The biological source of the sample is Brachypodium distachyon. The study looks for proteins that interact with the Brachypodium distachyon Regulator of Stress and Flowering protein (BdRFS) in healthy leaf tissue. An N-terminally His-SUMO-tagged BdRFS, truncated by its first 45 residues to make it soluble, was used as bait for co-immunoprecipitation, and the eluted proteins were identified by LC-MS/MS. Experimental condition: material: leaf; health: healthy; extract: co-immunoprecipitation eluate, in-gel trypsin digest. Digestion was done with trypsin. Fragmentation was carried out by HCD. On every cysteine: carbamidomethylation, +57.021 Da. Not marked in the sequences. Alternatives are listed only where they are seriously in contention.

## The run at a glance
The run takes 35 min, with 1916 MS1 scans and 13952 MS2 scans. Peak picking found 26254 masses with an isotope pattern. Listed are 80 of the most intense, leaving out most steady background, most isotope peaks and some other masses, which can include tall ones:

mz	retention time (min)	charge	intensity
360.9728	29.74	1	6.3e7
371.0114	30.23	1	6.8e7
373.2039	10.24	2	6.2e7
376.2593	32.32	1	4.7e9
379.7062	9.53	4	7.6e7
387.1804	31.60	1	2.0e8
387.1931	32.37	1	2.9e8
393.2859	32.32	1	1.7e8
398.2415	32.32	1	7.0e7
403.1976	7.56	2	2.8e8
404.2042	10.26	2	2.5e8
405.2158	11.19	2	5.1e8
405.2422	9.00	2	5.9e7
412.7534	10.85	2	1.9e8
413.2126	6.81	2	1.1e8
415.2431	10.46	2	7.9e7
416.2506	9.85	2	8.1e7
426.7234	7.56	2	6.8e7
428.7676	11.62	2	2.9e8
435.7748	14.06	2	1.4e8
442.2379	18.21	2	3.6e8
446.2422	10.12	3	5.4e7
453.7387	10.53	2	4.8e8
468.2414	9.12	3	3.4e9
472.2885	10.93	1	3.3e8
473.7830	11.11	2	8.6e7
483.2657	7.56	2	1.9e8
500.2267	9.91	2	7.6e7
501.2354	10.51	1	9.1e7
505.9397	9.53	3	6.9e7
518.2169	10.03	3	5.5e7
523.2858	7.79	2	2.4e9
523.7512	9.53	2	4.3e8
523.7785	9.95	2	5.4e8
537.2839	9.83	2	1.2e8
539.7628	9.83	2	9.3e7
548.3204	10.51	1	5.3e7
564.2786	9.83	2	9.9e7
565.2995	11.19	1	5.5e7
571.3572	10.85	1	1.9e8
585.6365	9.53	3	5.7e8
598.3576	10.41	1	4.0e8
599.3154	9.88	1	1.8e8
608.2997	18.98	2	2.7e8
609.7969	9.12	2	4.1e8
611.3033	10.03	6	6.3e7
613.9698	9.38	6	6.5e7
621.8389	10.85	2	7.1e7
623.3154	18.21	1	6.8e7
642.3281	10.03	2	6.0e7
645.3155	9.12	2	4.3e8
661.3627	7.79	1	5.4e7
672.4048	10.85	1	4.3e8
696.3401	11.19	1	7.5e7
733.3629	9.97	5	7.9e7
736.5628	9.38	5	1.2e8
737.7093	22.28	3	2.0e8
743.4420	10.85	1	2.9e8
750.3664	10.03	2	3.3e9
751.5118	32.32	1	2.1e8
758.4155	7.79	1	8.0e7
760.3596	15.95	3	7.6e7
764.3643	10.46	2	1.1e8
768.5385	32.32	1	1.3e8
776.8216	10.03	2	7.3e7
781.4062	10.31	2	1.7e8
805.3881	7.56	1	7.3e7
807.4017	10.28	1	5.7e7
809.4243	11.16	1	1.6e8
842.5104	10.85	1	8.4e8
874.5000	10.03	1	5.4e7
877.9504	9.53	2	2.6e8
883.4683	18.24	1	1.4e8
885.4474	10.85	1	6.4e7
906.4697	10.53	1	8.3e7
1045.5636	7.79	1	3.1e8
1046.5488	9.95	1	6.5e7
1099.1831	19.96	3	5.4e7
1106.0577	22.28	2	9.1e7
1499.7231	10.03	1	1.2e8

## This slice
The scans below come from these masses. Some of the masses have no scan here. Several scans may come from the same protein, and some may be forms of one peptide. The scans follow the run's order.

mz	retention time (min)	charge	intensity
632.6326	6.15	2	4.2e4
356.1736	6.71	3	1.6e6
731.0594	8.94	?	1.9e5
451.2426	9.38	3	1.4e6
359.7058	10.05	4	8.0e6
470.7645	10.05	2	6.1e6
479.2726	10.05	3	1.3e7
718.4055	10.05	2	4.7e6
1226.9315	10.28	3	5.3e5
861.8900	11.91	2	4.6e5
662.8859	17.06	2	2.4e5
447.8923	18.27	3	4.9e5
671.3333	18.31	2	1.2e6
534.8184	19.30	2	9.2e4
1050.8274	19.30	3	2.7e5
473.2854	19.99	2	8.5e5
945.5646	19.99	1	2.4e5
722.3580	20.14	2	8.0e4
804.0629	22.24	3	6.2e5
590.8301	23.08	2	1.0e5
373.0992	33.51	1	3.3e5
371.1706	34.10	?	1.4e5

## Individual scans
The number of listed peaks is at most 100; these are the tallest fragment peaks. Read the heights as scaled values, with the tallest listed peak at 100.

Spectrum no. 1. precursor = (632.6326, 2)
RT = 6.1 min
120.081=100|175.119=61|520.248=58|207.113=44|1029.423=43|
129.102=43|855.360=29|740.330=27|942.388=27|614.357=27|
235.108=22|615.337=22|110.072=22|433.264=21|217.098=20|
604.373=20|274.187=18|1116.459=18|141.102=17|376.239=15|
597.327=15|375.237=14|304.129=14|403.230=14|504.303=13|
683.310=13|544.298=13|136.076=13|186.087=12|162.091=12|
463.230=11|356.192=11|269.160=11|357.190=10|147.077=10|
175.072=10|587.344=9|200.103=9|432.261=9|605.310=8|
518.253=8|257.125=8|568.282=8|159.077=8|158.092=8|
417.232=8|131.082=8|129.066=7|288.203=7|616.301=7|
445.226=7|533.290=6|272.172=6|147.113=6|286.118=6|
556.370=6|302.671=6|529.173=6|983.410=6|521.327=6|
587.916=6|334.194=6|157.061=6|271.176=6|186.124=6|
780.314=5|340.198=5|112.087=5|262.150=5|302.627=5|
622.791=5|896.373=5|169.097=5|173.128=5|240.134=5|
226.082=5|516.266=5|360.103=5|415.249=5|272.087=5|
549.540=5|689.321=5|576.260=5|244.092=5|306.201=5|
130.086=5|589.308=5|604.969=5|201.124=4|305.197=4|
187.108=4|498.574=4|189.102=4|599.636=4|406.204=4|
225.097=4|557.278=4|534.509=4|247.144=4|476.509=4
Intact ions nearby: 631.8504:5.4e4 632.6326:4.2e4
Proposed sequence: unassigned

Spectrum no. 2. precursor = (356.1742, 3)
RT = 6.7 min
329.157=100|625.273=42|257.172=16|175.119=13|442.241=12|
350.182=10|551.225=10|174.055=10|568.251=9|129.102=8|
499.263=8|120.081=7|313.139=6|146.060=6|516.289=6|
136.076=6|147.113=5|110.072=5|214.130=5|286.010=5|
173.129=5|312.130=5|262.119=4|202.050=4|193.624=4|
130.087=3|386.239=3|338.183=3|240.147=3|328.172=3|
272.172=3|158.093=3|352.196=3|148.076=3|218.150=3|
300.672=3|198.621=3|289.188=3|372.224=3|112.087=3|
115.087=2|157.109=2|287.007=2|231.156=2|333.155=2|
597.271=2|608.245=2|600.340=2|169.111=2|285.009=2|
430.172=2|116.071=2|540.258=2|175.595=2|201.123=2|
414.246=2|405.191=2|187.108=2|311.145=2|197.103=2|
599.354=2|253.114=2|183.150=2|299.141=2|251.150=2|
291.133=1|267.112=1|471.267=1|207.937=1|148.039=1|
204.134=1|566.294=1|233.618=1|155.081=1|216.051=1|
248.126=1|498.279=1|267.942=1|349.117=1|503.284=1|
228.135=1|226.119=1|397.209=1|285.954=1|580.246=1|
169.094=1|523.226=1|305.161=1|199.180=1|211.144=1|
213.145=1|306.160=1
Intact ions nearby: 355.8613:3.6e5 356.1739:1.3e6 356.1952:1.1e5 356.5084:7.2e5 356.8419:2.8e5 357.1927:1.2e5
Proposed sequence: AWAIGFDMR
Match probability: 0.75
Close rivals: another sequence or form, probability 0.25
From: WAT1-related protein (LOC100823792, I1I3K0), if the peptide is right
Fragment ions: 329.157 -> b(3)+, 625.273 -> y(5)+, 175.119 -> y(1)+, 442.241 -> b(4)+, 551.225 -> y(4)-NH3+, 568.251 -> y(4)+, 499.263 -> b(5)+, 120.081 -> immonium F, 313.139 -> y(5)++, 158.093 -> y(1)-NH3+, 112.087 -> immonium R-NH3, 157.109 -> y(1)-H2O+, 608.245 -> y(5)-NH3+, 414.246 -> a(4)+, 311.145 -> b(3)-H2O+, 471.267 -> a(5)+, 306.160 -> y(2)+

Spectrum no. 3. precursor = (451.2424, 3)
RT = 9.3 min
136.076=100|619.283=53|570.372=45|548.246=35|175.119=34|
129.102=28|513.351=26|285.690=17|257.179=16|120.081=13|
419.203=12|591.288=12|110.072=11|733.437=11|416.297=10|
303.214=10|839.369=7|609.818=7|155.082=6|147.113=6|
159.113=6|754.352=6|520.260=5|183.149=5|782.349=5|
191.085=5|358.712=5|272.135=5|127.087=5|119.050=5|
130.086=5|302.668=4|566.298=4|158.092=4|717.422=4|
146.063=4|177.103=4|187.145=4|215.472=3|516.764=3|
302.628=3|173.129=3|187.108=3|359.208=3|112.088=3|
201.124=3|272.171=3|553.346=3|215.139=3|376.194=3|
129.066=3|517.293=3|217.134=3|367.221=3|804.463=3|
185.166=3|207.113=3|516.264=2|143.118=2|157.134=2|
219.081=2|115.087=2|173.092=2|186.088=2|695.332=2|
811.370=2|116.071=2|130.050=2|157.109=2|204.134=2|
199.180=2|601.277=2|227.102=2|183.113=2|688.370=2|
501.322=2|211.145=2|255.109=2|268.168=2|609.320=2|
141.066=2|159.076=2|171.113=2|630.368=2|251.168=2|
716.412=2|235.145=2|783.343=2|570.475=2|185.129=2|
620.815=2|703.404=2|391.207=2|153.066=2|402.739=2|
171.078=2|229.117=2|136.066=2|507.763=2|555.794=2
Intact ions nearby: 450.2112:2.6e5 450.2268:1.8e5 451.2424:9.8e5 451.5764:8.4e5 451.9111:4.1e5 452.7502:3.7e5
Proposed sequence: RDFEAYGPIKR
Match probability: 0.99
From: RRM domain-containing protein (LOC100822879, I1I596)
Fragment ions: 136.076 -> immonium Y, 619.283 -> b(5)+, 570.372 -> y(5)+, 548.246 -> b(4)+, 175.119 -> y(1)+, 513.351 -> y(4)+, 285.690 -> y(5)++, 257.179 -> y(4)++, 120.081 -> immonium F, 419.203 -> b(3)+, 591.288 -> a(5)+, 733.437 -> y(6)+, 416.297 -> y(3)+, 303.214 -> y(2)+, 839.369 -> b(7)+, 155.082 -> GP internal, 754.352 -> a(6)+, 183.149 -> PI-CO internal, 782.349 -> b(6)+, 358.712 -> y(6)-NH3++, 272.135 -> b(2)+, 127.087 -> GP-CO internal, 158.092 -> y(1)-NH3+, 112.088 -> immonium R-NH3, 553.346 -> y(5)-NH3+, 367.221 -> y(6)++, 811.370 -> a(7)+, 157.109 -> y(1)-H2O+, 601.277 -> b(5)-H2O+, 211.145 -> PI internal, 255.109 -> b(2)-NH3+, 268.168 -> GPI internal, 716.412 -> y(6)-NH3+, 391.207 -> a(3)+, 402.739 -> y(7)++

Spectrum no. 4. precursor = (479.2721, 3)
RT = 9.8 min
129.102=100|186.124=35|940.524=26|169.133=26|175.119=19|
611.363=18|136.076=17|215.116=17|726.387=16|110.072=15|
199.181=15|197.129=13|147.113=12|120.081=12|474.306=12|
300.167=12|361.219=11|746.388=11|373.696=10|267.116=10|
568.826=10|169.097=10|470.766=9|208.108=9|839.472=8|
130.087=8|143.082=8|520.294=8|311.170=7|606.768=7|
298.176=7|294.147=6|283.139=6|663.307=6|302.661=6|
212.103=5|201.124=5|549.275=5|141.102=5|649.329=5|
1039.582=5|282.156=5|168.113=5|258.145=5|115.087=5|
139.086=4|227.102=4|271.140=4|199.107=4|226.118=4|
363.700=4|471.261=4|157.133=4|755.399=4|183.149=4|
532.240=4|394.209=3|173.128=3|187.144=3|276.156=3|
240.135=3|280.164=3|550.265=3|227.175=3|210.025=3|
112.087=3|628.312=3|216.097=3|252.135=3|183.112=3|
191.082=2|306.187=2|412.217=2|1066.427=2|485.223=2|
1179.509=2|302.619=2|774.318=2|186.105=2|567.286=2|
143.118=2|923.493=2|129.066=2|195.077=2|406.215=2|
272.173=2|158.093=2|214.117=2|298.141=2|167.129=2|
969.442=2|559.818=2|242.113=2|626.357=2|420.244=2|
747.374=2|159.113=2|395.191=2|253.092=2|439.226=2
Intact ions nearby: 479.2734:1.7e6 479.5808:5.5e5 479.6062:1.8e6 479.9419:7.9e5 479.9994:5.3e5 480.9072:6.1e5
Proposed sequence: GKNPVTLDHLSVR
Match probability: 0.99
From: Small nuclear ribonucleoprotein Sm D1 (LOC100846329, I1IB12)
Fragment ions: 186.124 -> b(2)+, 940.524 -> y(8)+, 175.119 -> y(1)+, 611.363 -> y(5)+, 726.387 -> y(6)+, 110.072 -> immonium H, 474.306 -> y(4)+, 300.167 -> b(3)+, 361.219 -> y(3)+, 568.826 -> y(10)++, 169.097 -> b(2)-NH3+, 470.766 -> y(8)++, 839.472 -> y(7)+, 520.294 -> y(9)++, 311.170 -> NPV internal, 298.176 -> PVT internal, 283.139 -> b(3)-NH3+, 1039.582 -> y(9)+, 282.156 -> b(3)-H2O+, 168.113 -> b(2)-H2O+, 363.700 -> y(6)++, 240.135 -> b(5)-NH3++, 280.164 -> PVT-H2O internal, 112.087 -> immonium R-NH3, 306.187 -> y(5)++, 412.217 -> NPVT internal, 923.493 -> y(8)-NH3+, 272.173 -> a(3)+, 158.093 -> y(1)-NH3+, 559.818 -> y(10)-H2O++, 420.244 -> y(7)++

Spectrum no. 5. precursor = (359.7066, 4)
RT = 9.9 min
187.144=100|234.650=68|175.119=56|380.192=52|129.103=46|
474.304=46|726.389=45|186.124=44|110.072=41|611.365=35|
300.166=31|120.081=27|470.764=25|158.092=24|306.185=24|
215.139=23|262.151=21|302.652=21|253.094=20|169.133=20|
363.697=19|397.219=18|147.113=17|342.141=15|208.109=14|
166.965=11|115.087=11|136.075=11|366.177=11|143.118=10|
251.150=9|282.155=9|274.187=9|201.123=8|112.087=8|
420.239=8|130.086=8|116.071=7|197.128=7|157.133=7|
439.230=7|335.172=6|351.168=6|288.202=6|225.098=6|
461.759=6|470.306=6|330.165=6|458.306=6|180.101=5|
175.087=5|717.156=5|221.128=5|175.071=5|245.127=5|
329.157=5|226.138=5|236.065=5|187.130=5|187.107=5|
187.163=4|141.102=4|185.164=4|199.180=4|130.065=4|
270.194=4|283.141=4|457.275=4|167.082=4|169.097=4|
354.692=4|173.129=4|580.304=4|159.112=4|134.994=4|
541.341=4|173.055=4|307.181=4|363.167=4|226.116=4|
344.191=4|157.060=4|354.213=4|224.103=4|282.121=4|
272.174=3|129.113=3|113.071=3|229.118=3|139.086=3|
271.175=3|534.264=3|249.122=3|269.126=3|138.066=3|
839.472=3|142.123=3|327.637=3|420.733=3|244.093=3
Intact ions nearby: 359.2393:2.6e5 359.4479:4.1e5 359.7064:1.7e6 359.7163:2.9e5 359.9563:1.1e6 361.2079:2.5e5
Same neutral mass as scan 4, in a different charge state and at about the same time. Shared peaks include scan 4's y(4)+, y(5)+, y(5)++, y(6)+, y(6)++, y(7)+, y(7)++ and y(8)++.
Proposed sequence: GKNPVTLDHLSVR
Match probability: 0.99
From: Small nuclear ribonucleoprotein Sm D1 (LOC100846329, I1IB12)
Fragment ions: 187.144 -> TL-CO internal, 175.119 -> y(1)+, 380.192 -> b(4)-NH3+, 474.304 -> y(4)+, 726.389 -> y(6)+, 186.124 -> b(2)+, 110.072 -> immonium H, 611.365 -> y(5)+, 300.166 -> b(3)+, 470.764 -> y(8)++, 158.092 -> y(1)-NH3+, 306.185 -> y(5)++, 215.139 -> TL internal, 253.094 -> DH internal, 169.133 -> PV-CO internal, 363.697 -> y(6)++, 397.219 -> b(4)+, 366.177 -> LDH internal, 251.150 -> HL internal, 282.155 -> b(3)-H2O+, 274.187 -> y(2)+, 201.123 -> VT internal, 112.087 -> immonium R-NH3, 420.239 -> y(7)++, 197.128 -> PV internal, 225.098 -> DH-CO internal, 461.759 -> y(8)-H2O++, 330.165 -> TLD internal, 187.130 -> b(2)+ 13C, 187.107 -> SV internal, 283.141 -> b(3)-NH3+, 457.275 -> y(4)-NH3+, 169.097 -> b(2)-NH3+, 354.692 -> y(6)-H2O++, 173.129 -> VT-CO internal, 580.304 -> b(6)-NH3+, 159.112 -> SV-CO internal, 344.191 -> y(3)-NH3+, 272.174 -> a(3)+, 129.113 -> immonium R, 229.118 -> LD internal, 839.472 -> y(7)+

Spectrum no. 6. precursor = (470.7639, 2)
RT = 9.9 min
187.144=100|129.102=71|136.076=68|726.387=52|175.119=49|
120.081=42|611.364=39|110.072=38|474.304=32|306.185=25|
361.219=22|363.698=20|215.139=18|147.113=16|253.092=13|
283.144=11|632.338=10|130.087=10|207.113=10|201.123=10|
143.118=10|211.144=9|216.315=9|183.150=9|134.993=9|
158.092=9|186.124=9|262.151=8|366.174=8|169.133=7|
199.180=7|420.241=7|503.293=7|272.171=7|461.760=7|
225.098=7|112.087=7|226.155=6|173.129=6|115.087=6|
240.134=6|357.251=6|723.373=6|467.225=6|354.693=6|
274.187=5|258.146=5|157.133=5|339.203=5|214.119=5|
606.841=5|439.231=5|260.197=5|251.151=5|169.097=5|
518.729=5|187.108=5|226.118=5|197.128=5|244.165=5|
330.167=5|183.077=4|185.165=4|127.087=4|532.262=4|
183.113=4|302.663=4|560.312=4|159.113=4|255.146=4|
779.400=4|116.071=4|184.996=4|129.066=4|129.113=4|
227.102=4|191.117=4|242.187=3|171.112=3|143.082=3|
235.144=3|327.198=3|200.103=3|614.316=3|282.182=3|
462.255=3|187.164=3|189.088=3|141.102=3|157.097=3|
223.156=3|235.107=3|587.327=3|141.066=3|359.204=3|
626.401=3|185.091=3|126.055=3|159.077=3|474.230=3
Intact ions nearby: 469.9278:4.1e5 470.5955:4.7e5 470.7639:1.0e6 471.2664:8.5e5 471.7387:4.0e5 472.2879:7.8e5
Proposed sequence: TLDHLSVR
Match probability: 0.50
Close rivals: TLDHISVR, probability 0.50
From: Small nuclear ribonucleoprotein Sm D1 (LOC100846329, I1IB12)
Fragment ions (top candidate): 187.144 -> a(2)+, 726.387 -> y(6)+, 175.119 -> y(1)+, 611.364 -> y(5)+, 110.072 -> immonium H, 474.304 -> y(4)+, 306.185 -> y(5)++, 361.219 -> y(3)+, 363.698 -> y(6)++, 215.139 -> b(2)+, 253.092 -> DH internal, 201.123 -> LS internal, 158.092 -> y(1)-NH3+, 366.174 -> LDH internal, 420.241 -> y(7)++, 461.760 -> precursor-H2O++, 225.098 -> DH-CO internal, 112.087 -> immonium R-NH3, 173.129 -> LS-CO internal, 467.225 -> b(4)+, 354.693 -> y(6)-H2O++, 274.187 -> y(2)+, 439.231 -> a(4)+, 251.151 -> HL internal, 169.097 -> SV-H2O internal, 187.108 -> SV internal, 197.128 -> b(2)-H2O+, 330.167 -> b(3)+, 183.113 -> LS-H2O internal, 159.113 -> SV-CO internal, 129.113 -> immonium R, 462.255 -> precursor-NH3++, 223.156 -> HL-CO internal

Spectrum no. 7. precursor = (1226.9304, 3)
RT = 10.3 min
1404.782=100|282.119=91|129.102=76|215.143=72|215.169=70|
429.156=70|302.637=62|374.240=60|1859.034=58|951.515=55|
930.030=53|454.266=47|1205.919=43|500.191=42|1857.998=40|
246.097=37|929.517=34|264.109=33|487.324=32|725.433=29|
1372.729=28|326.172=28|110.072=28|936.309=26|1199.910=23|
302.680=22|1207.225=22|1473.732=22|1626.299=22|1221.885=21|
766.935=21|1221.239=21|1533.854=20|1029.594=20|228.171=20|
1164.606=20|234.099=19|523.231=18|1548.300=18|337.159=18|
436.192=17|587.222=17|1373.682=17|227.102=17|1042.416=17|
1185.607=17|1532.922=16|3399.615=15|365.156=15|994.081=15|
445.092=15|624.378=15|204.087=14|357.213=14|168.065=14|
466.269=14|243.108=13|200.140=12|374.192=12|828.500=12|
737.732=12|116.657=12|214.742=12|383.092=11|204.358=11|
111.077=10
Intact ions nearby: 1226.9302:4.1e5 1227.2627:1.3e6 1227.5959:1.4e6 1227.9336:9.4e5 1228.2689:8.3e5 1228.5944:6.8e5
Proposed sequence: unknown

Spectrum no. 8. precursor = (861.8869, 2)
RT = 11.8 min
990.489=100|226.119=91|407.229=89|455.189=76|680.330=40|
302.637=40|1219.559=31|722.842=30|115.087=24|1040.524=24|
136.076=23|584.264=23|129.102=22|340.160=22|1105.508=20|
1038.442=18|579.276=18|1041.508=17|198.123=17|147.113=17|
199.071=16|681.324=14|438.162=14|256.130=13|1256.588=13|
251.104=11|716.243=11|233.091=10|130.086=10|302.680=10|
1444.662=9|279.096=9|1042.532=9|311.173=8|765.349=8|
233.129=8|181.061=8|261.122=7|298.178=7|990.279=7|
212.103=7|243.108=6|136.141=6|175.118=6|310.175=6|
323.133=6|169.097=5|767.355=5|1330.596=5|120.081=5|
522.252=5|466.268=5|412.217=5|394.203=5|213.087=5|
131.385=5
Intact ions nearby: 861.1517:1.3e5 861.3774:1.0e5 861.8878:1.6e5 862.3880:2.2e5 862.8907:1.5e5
Proposed sequence: YDPQNDPNVTGDPYK
Match probability: 0.99
From: RRM domain-containing protein (LOC100822879, I1I596)
Fragment ions: 990.489 -> y(9)+, 226.119 -> PQ internal, 407.229 -> y(3)+, 455.189 -> DPQN internal, 680.330 -> y(6)+, 1219.559 -> y(11)+, 722.842 -> y(13)++, 136.076 -> immonium Y, 584.264 -> PNVTGD internal, 129.102 -> y(1)-H2O+, 340.160 -> PQN internal, 1105.508 -> y(10)+, 579.276 -> y(5)+, 198.123 -> PQ-CO internal, 147.113 -> y(1)+, 251.104 -> a(2)+, 716.243 -> b(6)-NH3+, 130.086 -> y(1)-NH3+, 1444.662 -> y(13)+, 279.096 -> b(2)+, 311.173 -> PNV internal, 233.129 -> PY-CO internal, 261.122 -> PY internal, 212.103 -> PN internal, 243.108 -> QN internal, 310.175 -> y(2)+, 1330.596 -> y(12)-NH3+, 522.252 -> y(4)+, 412.217 -> PNVT internal, 213.087 -> DP internal

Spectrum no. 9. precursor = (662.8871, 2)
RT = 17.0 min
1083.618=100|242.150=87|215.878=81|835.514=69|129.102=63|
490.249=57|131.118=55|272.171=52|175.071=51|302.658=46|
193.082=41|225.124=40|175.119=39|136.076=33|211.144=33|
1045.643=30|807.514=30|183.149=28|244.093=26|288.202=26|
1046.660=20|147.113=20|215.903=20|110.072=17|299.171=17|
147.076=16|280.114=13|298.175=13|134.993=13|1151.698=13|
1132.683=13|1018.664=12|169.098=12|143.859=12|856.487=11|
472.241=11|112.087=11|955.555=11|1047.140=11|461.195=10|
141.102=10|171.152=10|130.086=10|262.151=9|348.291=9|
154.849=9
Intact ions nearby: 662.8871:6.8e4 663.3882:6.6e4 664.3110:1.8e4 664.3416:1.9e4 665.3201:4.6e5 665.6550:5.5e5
Proposed sequence: IQGAVRPIPLSSS
Match probability: 0.99
From: Cleavage and polyadenylation specificity factor subunit 3-I (BRADI_1g01140v3, A0A0Q3GLS3)
Fragment ions: 1083.618 -> y(11)+, 242.150 -> b(2)+, 835.514 -> b(8)+, 490.249 -> y(5)+, 175.071 -> y(2)-H2O+, 193.082 -> y(2)+, 225.124 -> b(2)-NH3+, 211.144 -> PI internal, 1045.643 -> b(10)+, 807.514 -> a(8)+, 183.149 -> PI-CO internal, 299.171 -> b(3)+, 280.114 -> y(3)+, 298.175 -> PLS internal, 1132.683 -> b(11)+, 856.487 -> y(8)+, 472.241 -> y(5)-H2O+, 112.087 -> immonium R-NH3, 955.555 -> y(9)+

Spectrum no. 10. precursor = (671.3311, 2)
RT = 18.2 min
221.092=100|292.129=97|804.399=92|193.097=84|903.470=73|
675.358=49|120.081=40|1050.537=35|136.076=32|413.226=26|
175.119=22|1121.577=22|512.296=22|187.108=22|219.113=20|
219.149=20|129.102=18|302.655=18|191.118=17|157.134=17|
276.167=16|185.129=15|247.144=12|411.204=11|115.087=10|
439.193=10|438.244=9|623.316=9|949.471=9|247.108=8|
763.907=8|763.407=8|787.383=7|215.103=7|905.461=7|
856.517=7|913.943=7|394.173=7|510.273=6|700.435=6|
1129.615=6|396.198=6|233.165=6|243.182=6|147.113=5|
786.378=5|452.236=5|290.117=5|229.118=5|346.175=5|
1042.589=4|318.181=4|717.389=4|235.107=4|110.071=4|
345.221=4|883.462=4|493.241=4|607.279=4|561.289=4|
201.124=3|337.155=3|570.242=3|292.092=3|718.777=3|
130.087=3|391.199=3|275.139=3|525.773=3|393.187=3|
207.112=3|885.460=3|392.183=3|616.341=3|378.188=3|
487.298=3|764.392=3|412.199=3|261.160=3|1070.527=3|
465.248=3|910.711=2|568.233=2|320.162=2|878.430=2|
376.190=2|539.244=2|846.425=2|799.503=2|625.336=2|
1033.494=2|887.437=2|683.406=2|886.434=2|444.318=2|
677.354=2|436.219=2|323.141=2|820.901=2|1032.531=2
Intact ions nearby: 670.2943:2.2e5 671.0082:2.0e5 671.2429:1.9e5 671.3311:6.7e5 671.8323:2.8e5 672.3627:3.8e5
Proposed sequence: GYAFVEYVHTR
Match probability: 0.99
From: RRM domain-containing protein (LOC100822879, I1I596)
Fragment ions: 221.092 -> b(2)+, 292.129 -> b(3)+, 804.399 -> y(6)+, 193.097 -> a(2)+, 903.470 -> y(7)+, 675.358 -> y(5)+, 120.081 -> immonium F, 1050.537 -> y(8)+, 136.076 -> immonium Y, 413.226 -> y(3)+, 175.119 -> y(1)+, 1121.577 -> y(9)+, 512.296 -> y(4)+, 219.113 -> AF internal, 219.149 -> FV-CO internal, 191.118 -> AF-CO internal, 276.167 -> y(2)+, 247.144 -> FV internal, 411.204 -> a(4)+, 439.193 -> b(4)+, 396.198 -> y(3)-NH3+, 452.236 -> y(7)++, 229.118 -> VE internal, 318.181 -> AFV internal, 235.107 -> YA internal, 110.071 -> immonium H, 561.289 -> y(9)++, 201.124 -> VE-CO internal, 525.773 -> y(8)++, 207.112 -> YA-CO internal, 885.460 -> y(7)-H2O+, 392.183 -> VEY internal, 376.190 -> FVE internal, 887.437 -> y(7)-NH3+ 13C, 886.434 -> y(7)-NH3+, 1032.531 -> y(8)-H2O+

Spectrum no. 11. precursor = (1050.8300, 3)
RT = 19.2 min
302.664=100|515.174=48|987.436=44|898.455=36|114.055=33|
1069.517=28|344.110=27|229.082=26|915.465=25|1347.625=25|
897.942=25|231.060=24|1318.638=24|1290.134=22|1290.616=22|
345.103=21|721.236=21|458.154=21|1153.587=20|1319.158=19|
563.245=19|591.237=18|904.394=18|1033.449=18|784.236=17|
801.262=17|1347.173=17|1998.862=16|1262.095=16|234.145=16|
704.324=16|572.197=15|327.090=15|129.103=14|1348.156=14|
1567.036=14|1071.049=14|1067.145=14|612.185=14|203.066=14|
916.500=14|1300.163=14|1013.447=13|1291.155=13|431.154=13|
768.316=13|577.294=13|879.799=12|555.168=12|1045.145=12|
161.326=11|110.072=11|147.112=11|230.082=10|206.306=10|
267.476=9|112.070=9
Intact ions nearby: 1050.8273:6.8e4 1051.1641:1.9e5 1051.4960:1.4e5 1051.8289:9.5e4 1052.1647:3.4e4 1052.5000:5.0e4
Proposed sequence: [+42.0106]-ADDNGGGGDLVVEDVRAEADTHPREEGLSK
Match probability: 0.90
From: Splicing factor U2af large subunit (C3SA99)
Fragment ions: 515.174 -> b(5)+, 898.455 -> y(8)-NH3+, 114.055 -> b(1)+, 1069.517 -> y(19)++, 344.110 -> b(3)+, 229.082 -> b(2)+, 897.942 -> y(16)++, 231.060 -> DD internal, 1318.638 -> y(25)++, 1290.134 -> y(24)++, 345.103 -> DDN internal, 458.154 -> b(4)+, 1153.587 -> y(10)+, 784.236 -> b(9)-NH3+, 801.262 -> b(9)+, 1347.173 -> y(26)++, 234.145 -> y(2)+, 572.197 -> b(6)+, 129.103 -> y(1)-H2O+, 612.185 -> b(7)-NH3+, 203.066 -> DD-CO internal, 577.294 -> y(10)++, 555.168 -> b(6)-NH3+, 1045.145 -> precursor-NH3+++, 110.072 -> immonium H, 147.112 -> y(1)+

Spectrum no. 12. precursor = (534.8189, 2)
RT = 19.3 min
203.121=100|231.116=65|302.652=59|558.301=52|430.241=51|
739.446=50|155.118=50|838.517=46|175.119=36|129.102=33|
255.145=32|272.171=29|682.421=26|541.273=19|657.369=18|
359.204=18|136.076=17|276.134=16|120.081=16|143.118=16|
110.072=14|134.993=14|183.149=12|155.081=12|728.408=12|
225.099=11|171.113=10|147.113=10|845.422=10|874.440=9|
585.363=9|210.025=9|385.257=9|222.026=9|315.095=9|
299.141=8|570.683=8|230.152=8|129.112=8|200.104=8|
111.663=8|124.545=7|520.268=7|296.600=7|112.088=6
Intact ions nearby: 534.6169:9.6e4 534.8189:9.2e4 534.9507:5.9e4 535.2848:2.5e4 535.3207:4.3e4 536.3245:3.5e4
Proposed sequence: VMVGPTVLPR
Match probability: 0.99
From: Beta-hexosaminidase (LOC100827516, I1H7Z8)
Fragment ions: 203.121 -> a(2)+, 231.116 -> b(2)+, 739.446 -> y(7)+, 838.517 -> y(8)+, 175.119 -> y(1)+, 255.145 -> y(2)-NH3+, 272.171 -> y(2)+, 682.421 -> y(6)+, 155.081 -> GP internal, 585.363 -> y(5)+, 385.257 -> y(3)+, 129.112 -> immonium R, 112.088 -> immonium R-NH3

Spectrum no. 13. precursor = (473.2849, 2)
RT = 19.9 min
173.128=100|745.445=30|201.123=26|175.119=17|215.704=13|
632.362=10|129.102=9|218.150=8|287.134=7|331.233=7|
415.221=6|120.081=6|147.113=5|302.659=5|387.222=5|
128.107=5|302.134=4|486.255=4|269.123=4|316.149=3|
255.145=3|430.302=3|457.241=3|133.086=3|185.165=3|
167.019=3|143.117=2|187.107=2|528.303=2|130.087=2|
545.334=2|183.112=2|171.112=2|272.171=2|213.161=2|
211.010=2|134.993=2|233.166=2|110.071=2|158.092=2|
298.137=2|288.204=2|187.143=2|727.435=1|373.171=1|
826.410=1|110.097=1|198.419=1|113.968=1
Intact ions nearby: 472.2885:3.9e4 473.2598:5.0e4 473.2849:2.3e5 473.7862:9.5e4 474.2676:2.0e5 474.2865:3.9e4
Proposed sequence: TVLSDVLAK
Match probability: 0.99
From: Oxygen-evolving enhancer protein 3, chloroplastic (BRADI_1g25430v3, A0A2K2DL07)
Fragment ions: 173.128 -> a(2)+, 745.445 -> y(7)+, 201.123 -> b(2)+, 632.362 -> y(6)+, 129.102 -> y(1)-H2O+, 218.150 -> y(2)+, 331.233 -> y(3)+, 415.221 -> VLSD internal, 147.113 -> y(1)+, 302.134 -> SDV internal, 316.149 -> LSD internal, 430.302 -> y(4)+, 185.165 -> VL-CO internal, 528.303 -> y(5)-NH3+, 130.087 -> y(1)-NH3+, 545.334 -> y(5)+, 183.112 -> b(2)-H2O+, 213.161 -> VL internal, 298.137 -> LSD-H2O internal, 727.435 -> y(7)-H2O+

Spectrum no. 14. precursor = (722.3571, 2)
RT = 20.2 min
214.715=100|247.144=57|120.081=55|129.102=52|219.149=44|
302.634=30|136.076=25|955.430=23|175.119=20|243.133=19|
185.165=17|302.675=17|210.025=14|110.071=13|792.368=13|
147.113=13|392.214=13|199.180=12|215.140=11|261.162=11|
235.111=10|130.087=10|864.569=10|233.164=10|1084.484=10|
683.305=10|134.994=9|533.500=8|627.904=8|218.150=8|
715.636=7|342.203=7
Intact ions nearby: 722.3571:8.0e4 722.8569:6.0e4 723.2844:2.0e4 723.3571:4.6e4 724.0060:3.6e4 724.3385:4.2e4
Proposed sequence: VFLEYADVDGSTK
Match probability: 0.99
From: Splicing factor U2af large subunit (C3SA99)
Fragment ions: 247.144 -> b(2)+, 120.081 -> immonium F, 129.102 -> y(1)-H2O+, 219.149 -> a(2)+, 136.076 -> immonium Y, 955.430 -> y(9)+, 792.368 -> y(8)+, 147.113 -> y(1)+, 392.214 -> y(4)+, 130.087 -> y(1)-NH3+, 1084.484 -> y(10)+

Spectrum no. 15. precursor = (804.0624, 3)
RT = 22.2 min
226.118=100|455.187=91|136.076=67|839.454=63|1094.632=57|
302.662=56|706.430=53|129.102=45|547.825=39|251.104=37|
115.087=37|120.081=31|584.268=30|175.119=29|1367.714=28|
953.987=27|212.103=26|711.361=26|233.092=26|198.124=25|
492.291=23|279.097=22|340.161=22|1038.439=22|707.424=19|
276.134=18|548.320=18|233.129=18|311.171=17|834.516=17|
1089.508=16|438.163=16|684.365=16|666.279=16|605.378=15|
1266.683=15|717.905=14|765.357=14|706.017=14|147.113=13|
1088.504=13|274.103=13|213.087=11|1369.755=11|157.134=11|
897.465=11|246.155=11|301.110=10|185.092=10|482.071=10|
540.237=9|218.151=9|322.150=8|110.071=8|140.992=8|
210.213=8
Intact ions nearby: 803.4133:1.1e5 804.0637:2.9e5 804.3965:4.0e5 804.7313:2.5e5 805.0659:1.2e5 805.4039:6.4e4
Relative to scan 8, this peptide measures about 687.41 Da heavier. Recurring here: scan 8's b(2)+. Shifted by that mass: scan 8's y(1)+ to 834.516 (y(7)+ here), y(3)+ to 1094.632 (y(9)+ here), y(5)+ to 1266.683 (y(11)+ here), y(6)+ to 1367.714 (y(12)+ here).
Proposed sequence: YDPQNDPNVTGDPYKTLFVAR
Match probability: 0.99
From: RRM domain-containing protein (LOC100822879, I1I596)
Fragment ions: 455.187 -> DPQN internal, 136.076 -> immonium Y, 839.454 -> y(15)++, 1094.632 -> y(9)+, 706.430 -> y(6)+, 547.825 -> y(9)++, 251.104 -> a(2)+, 120.081 -> immonium F, 584.268 -> PNVTGD internal, 175.119 -> y(1)+, 1367.714 -> y(12)+, 953.987 -> y(17)++, 711.361 -> y(19)+++, 492.291 -> y(4)+, 279.097 -> b(2)+, 340.161 -> PQN internal, 311.171 -> PNV internal, 834.516 -> y(7)+, 684.365 -> y(12)++, 666.279 -> PQNDPN internal, 605.378 -> y(5)+, 1266.683 -> y(11)+, 274.103 -> TGD internal, 246.155 -> y(2)+

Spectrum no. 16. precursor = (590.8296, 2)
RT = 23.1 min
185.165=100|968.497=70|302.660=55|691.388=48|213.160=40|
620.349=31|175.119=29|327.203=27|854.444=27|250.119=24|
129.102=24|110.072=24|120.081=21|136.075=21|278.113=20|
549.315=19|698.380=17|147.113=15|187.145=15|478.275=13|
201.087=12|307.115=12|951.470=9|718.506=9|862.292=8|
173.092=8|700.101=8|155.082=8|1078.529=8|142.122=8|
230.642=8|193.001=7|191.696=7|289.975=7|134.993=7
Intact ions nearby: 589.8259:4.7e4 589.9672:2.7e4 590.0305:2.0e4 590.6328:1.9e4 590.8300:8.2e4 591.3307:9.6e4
Proposed sequence: IVNYAAAFGVR
Match probability: 0.99
From: Beta-hexosaminidase (LOC100827516, I1H7Z8)
Fragment ions: 185.165 -> a(2)+, 968.497 -> y(9)+, 691.388 -> y(7)+, 213.160 -> b(2)+, 620.349 -> y(6)+, 175.119 -> y(1)+, 327.203 -> b(3)+, 854.444 -> y(8)+, 250.119 -> NY-CO internal, 120.081 -> immonium F, 136.075 -> immonium Y, 278.113 -> NY internal, 549.315 -> y(5)+, 478.275 -> y(4)+, 951.470 -> y(9)-NH3+

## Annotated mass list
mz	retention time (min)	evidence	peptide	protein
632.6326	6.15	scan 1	unknown	-
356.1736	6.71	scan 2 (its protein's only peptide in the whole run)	AWAIGFDMR (uncertain)	WAT1-related protein (I1I3K0), if the peptide is right (rests on one peptide)
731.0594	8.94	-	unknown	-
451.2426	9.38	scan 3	RDFEAYGPIKR	RRM domain-containing protein (I1I596)
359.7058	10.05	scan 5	GKNPVTLDHLSVR	Small nuclear ribonucleoprotein Sm D1 (I1IB12)
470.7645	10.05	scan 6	TLDHLSVR (I or L uncertain)	Small nuclear ribonucleoprotein Sm D1 (I1IB12)
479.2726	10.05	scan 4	GKNPVTLDHLSVR	Small nuclear ribonucleoprotein Sm D1 (I1IB12)
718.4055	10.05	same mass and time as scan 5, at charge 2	GKNPVTLDHLSVR	Small nuclear ribonucleoprotein Sm D1 (I1IB12)
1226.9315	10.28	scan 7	unknown	-
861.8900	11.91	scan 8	YDPQNDPNVTGDPYK	RRM domain-containing protein (I1I596)
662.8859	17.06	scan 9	IQGAVRPIPLSSS	Cleavage and polyadenylation specificity factor subunit 3-I (A0A0Q3GLS3)
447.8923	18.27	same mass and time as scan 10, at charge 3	GYAFVEYVHTR	RRM domain-containing protein (I1I596)
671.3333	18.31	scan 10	GYAFVEYVHTR	RRM domain-containing protein (I1I596)
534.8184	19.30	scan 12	VMVGPTVLPR	Beta-hexosaminidase (I1H7Z8)
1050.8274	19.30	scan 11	[+42.0106]-ADDNGGGGDLVVEDVRAEADTHPREEGLSK	Splicing factor U2af large subunit (C3SA99)
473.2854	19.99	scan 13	TVLSDVLAK	Oxygen-evolving enhancer protein 3, chloroplastic (A0A2K2DL07)
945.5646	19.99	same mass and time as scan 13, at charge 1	TVLSDVLAK	Oxygen-evolving enhancer protein 3, chloroplastic (A0A2K2DL07)
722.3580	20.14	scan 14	VFLEYADVDGSTK	Splicing factor U2af large subunit (C3SA99)
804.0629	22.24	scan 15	YDPQNDPNVTGDPYKTLFVAR	RRM domain-containing protein (I1I596)
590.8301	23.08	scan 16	IVNYAAAFGVR	Beta-hexosaminidase (I1H7Z8)
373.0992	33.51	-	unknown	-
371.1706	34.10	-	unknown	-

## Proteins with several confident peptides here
- Scans 3, 8, 10 and 15: 4 peptides of RRM domain-containing protein (LOC100822879, I1I596). These scans cover residues 124-144, 156-166 and 180-190 of its 478 residues.
- Scans 4, 5 and 6: 2 peptides of Small nuclear ribonucleoprotein Sm D1 (LOC100846329, I1IB12). These scans cover residues 49-61 of its 114 residues.
- Scans 11 and 14: 2 peptides of Splicing factor U2af large subunit (C3SA99). These scans cover residues 2-31 and 525-537 of its 569 residues.
- Scans 12 and 16: 2 peptides of Beta-hexosaminidase (LOC100827516, I1H7Z8). These scans cover residues 259-269 and 405-414 of its 598 residues.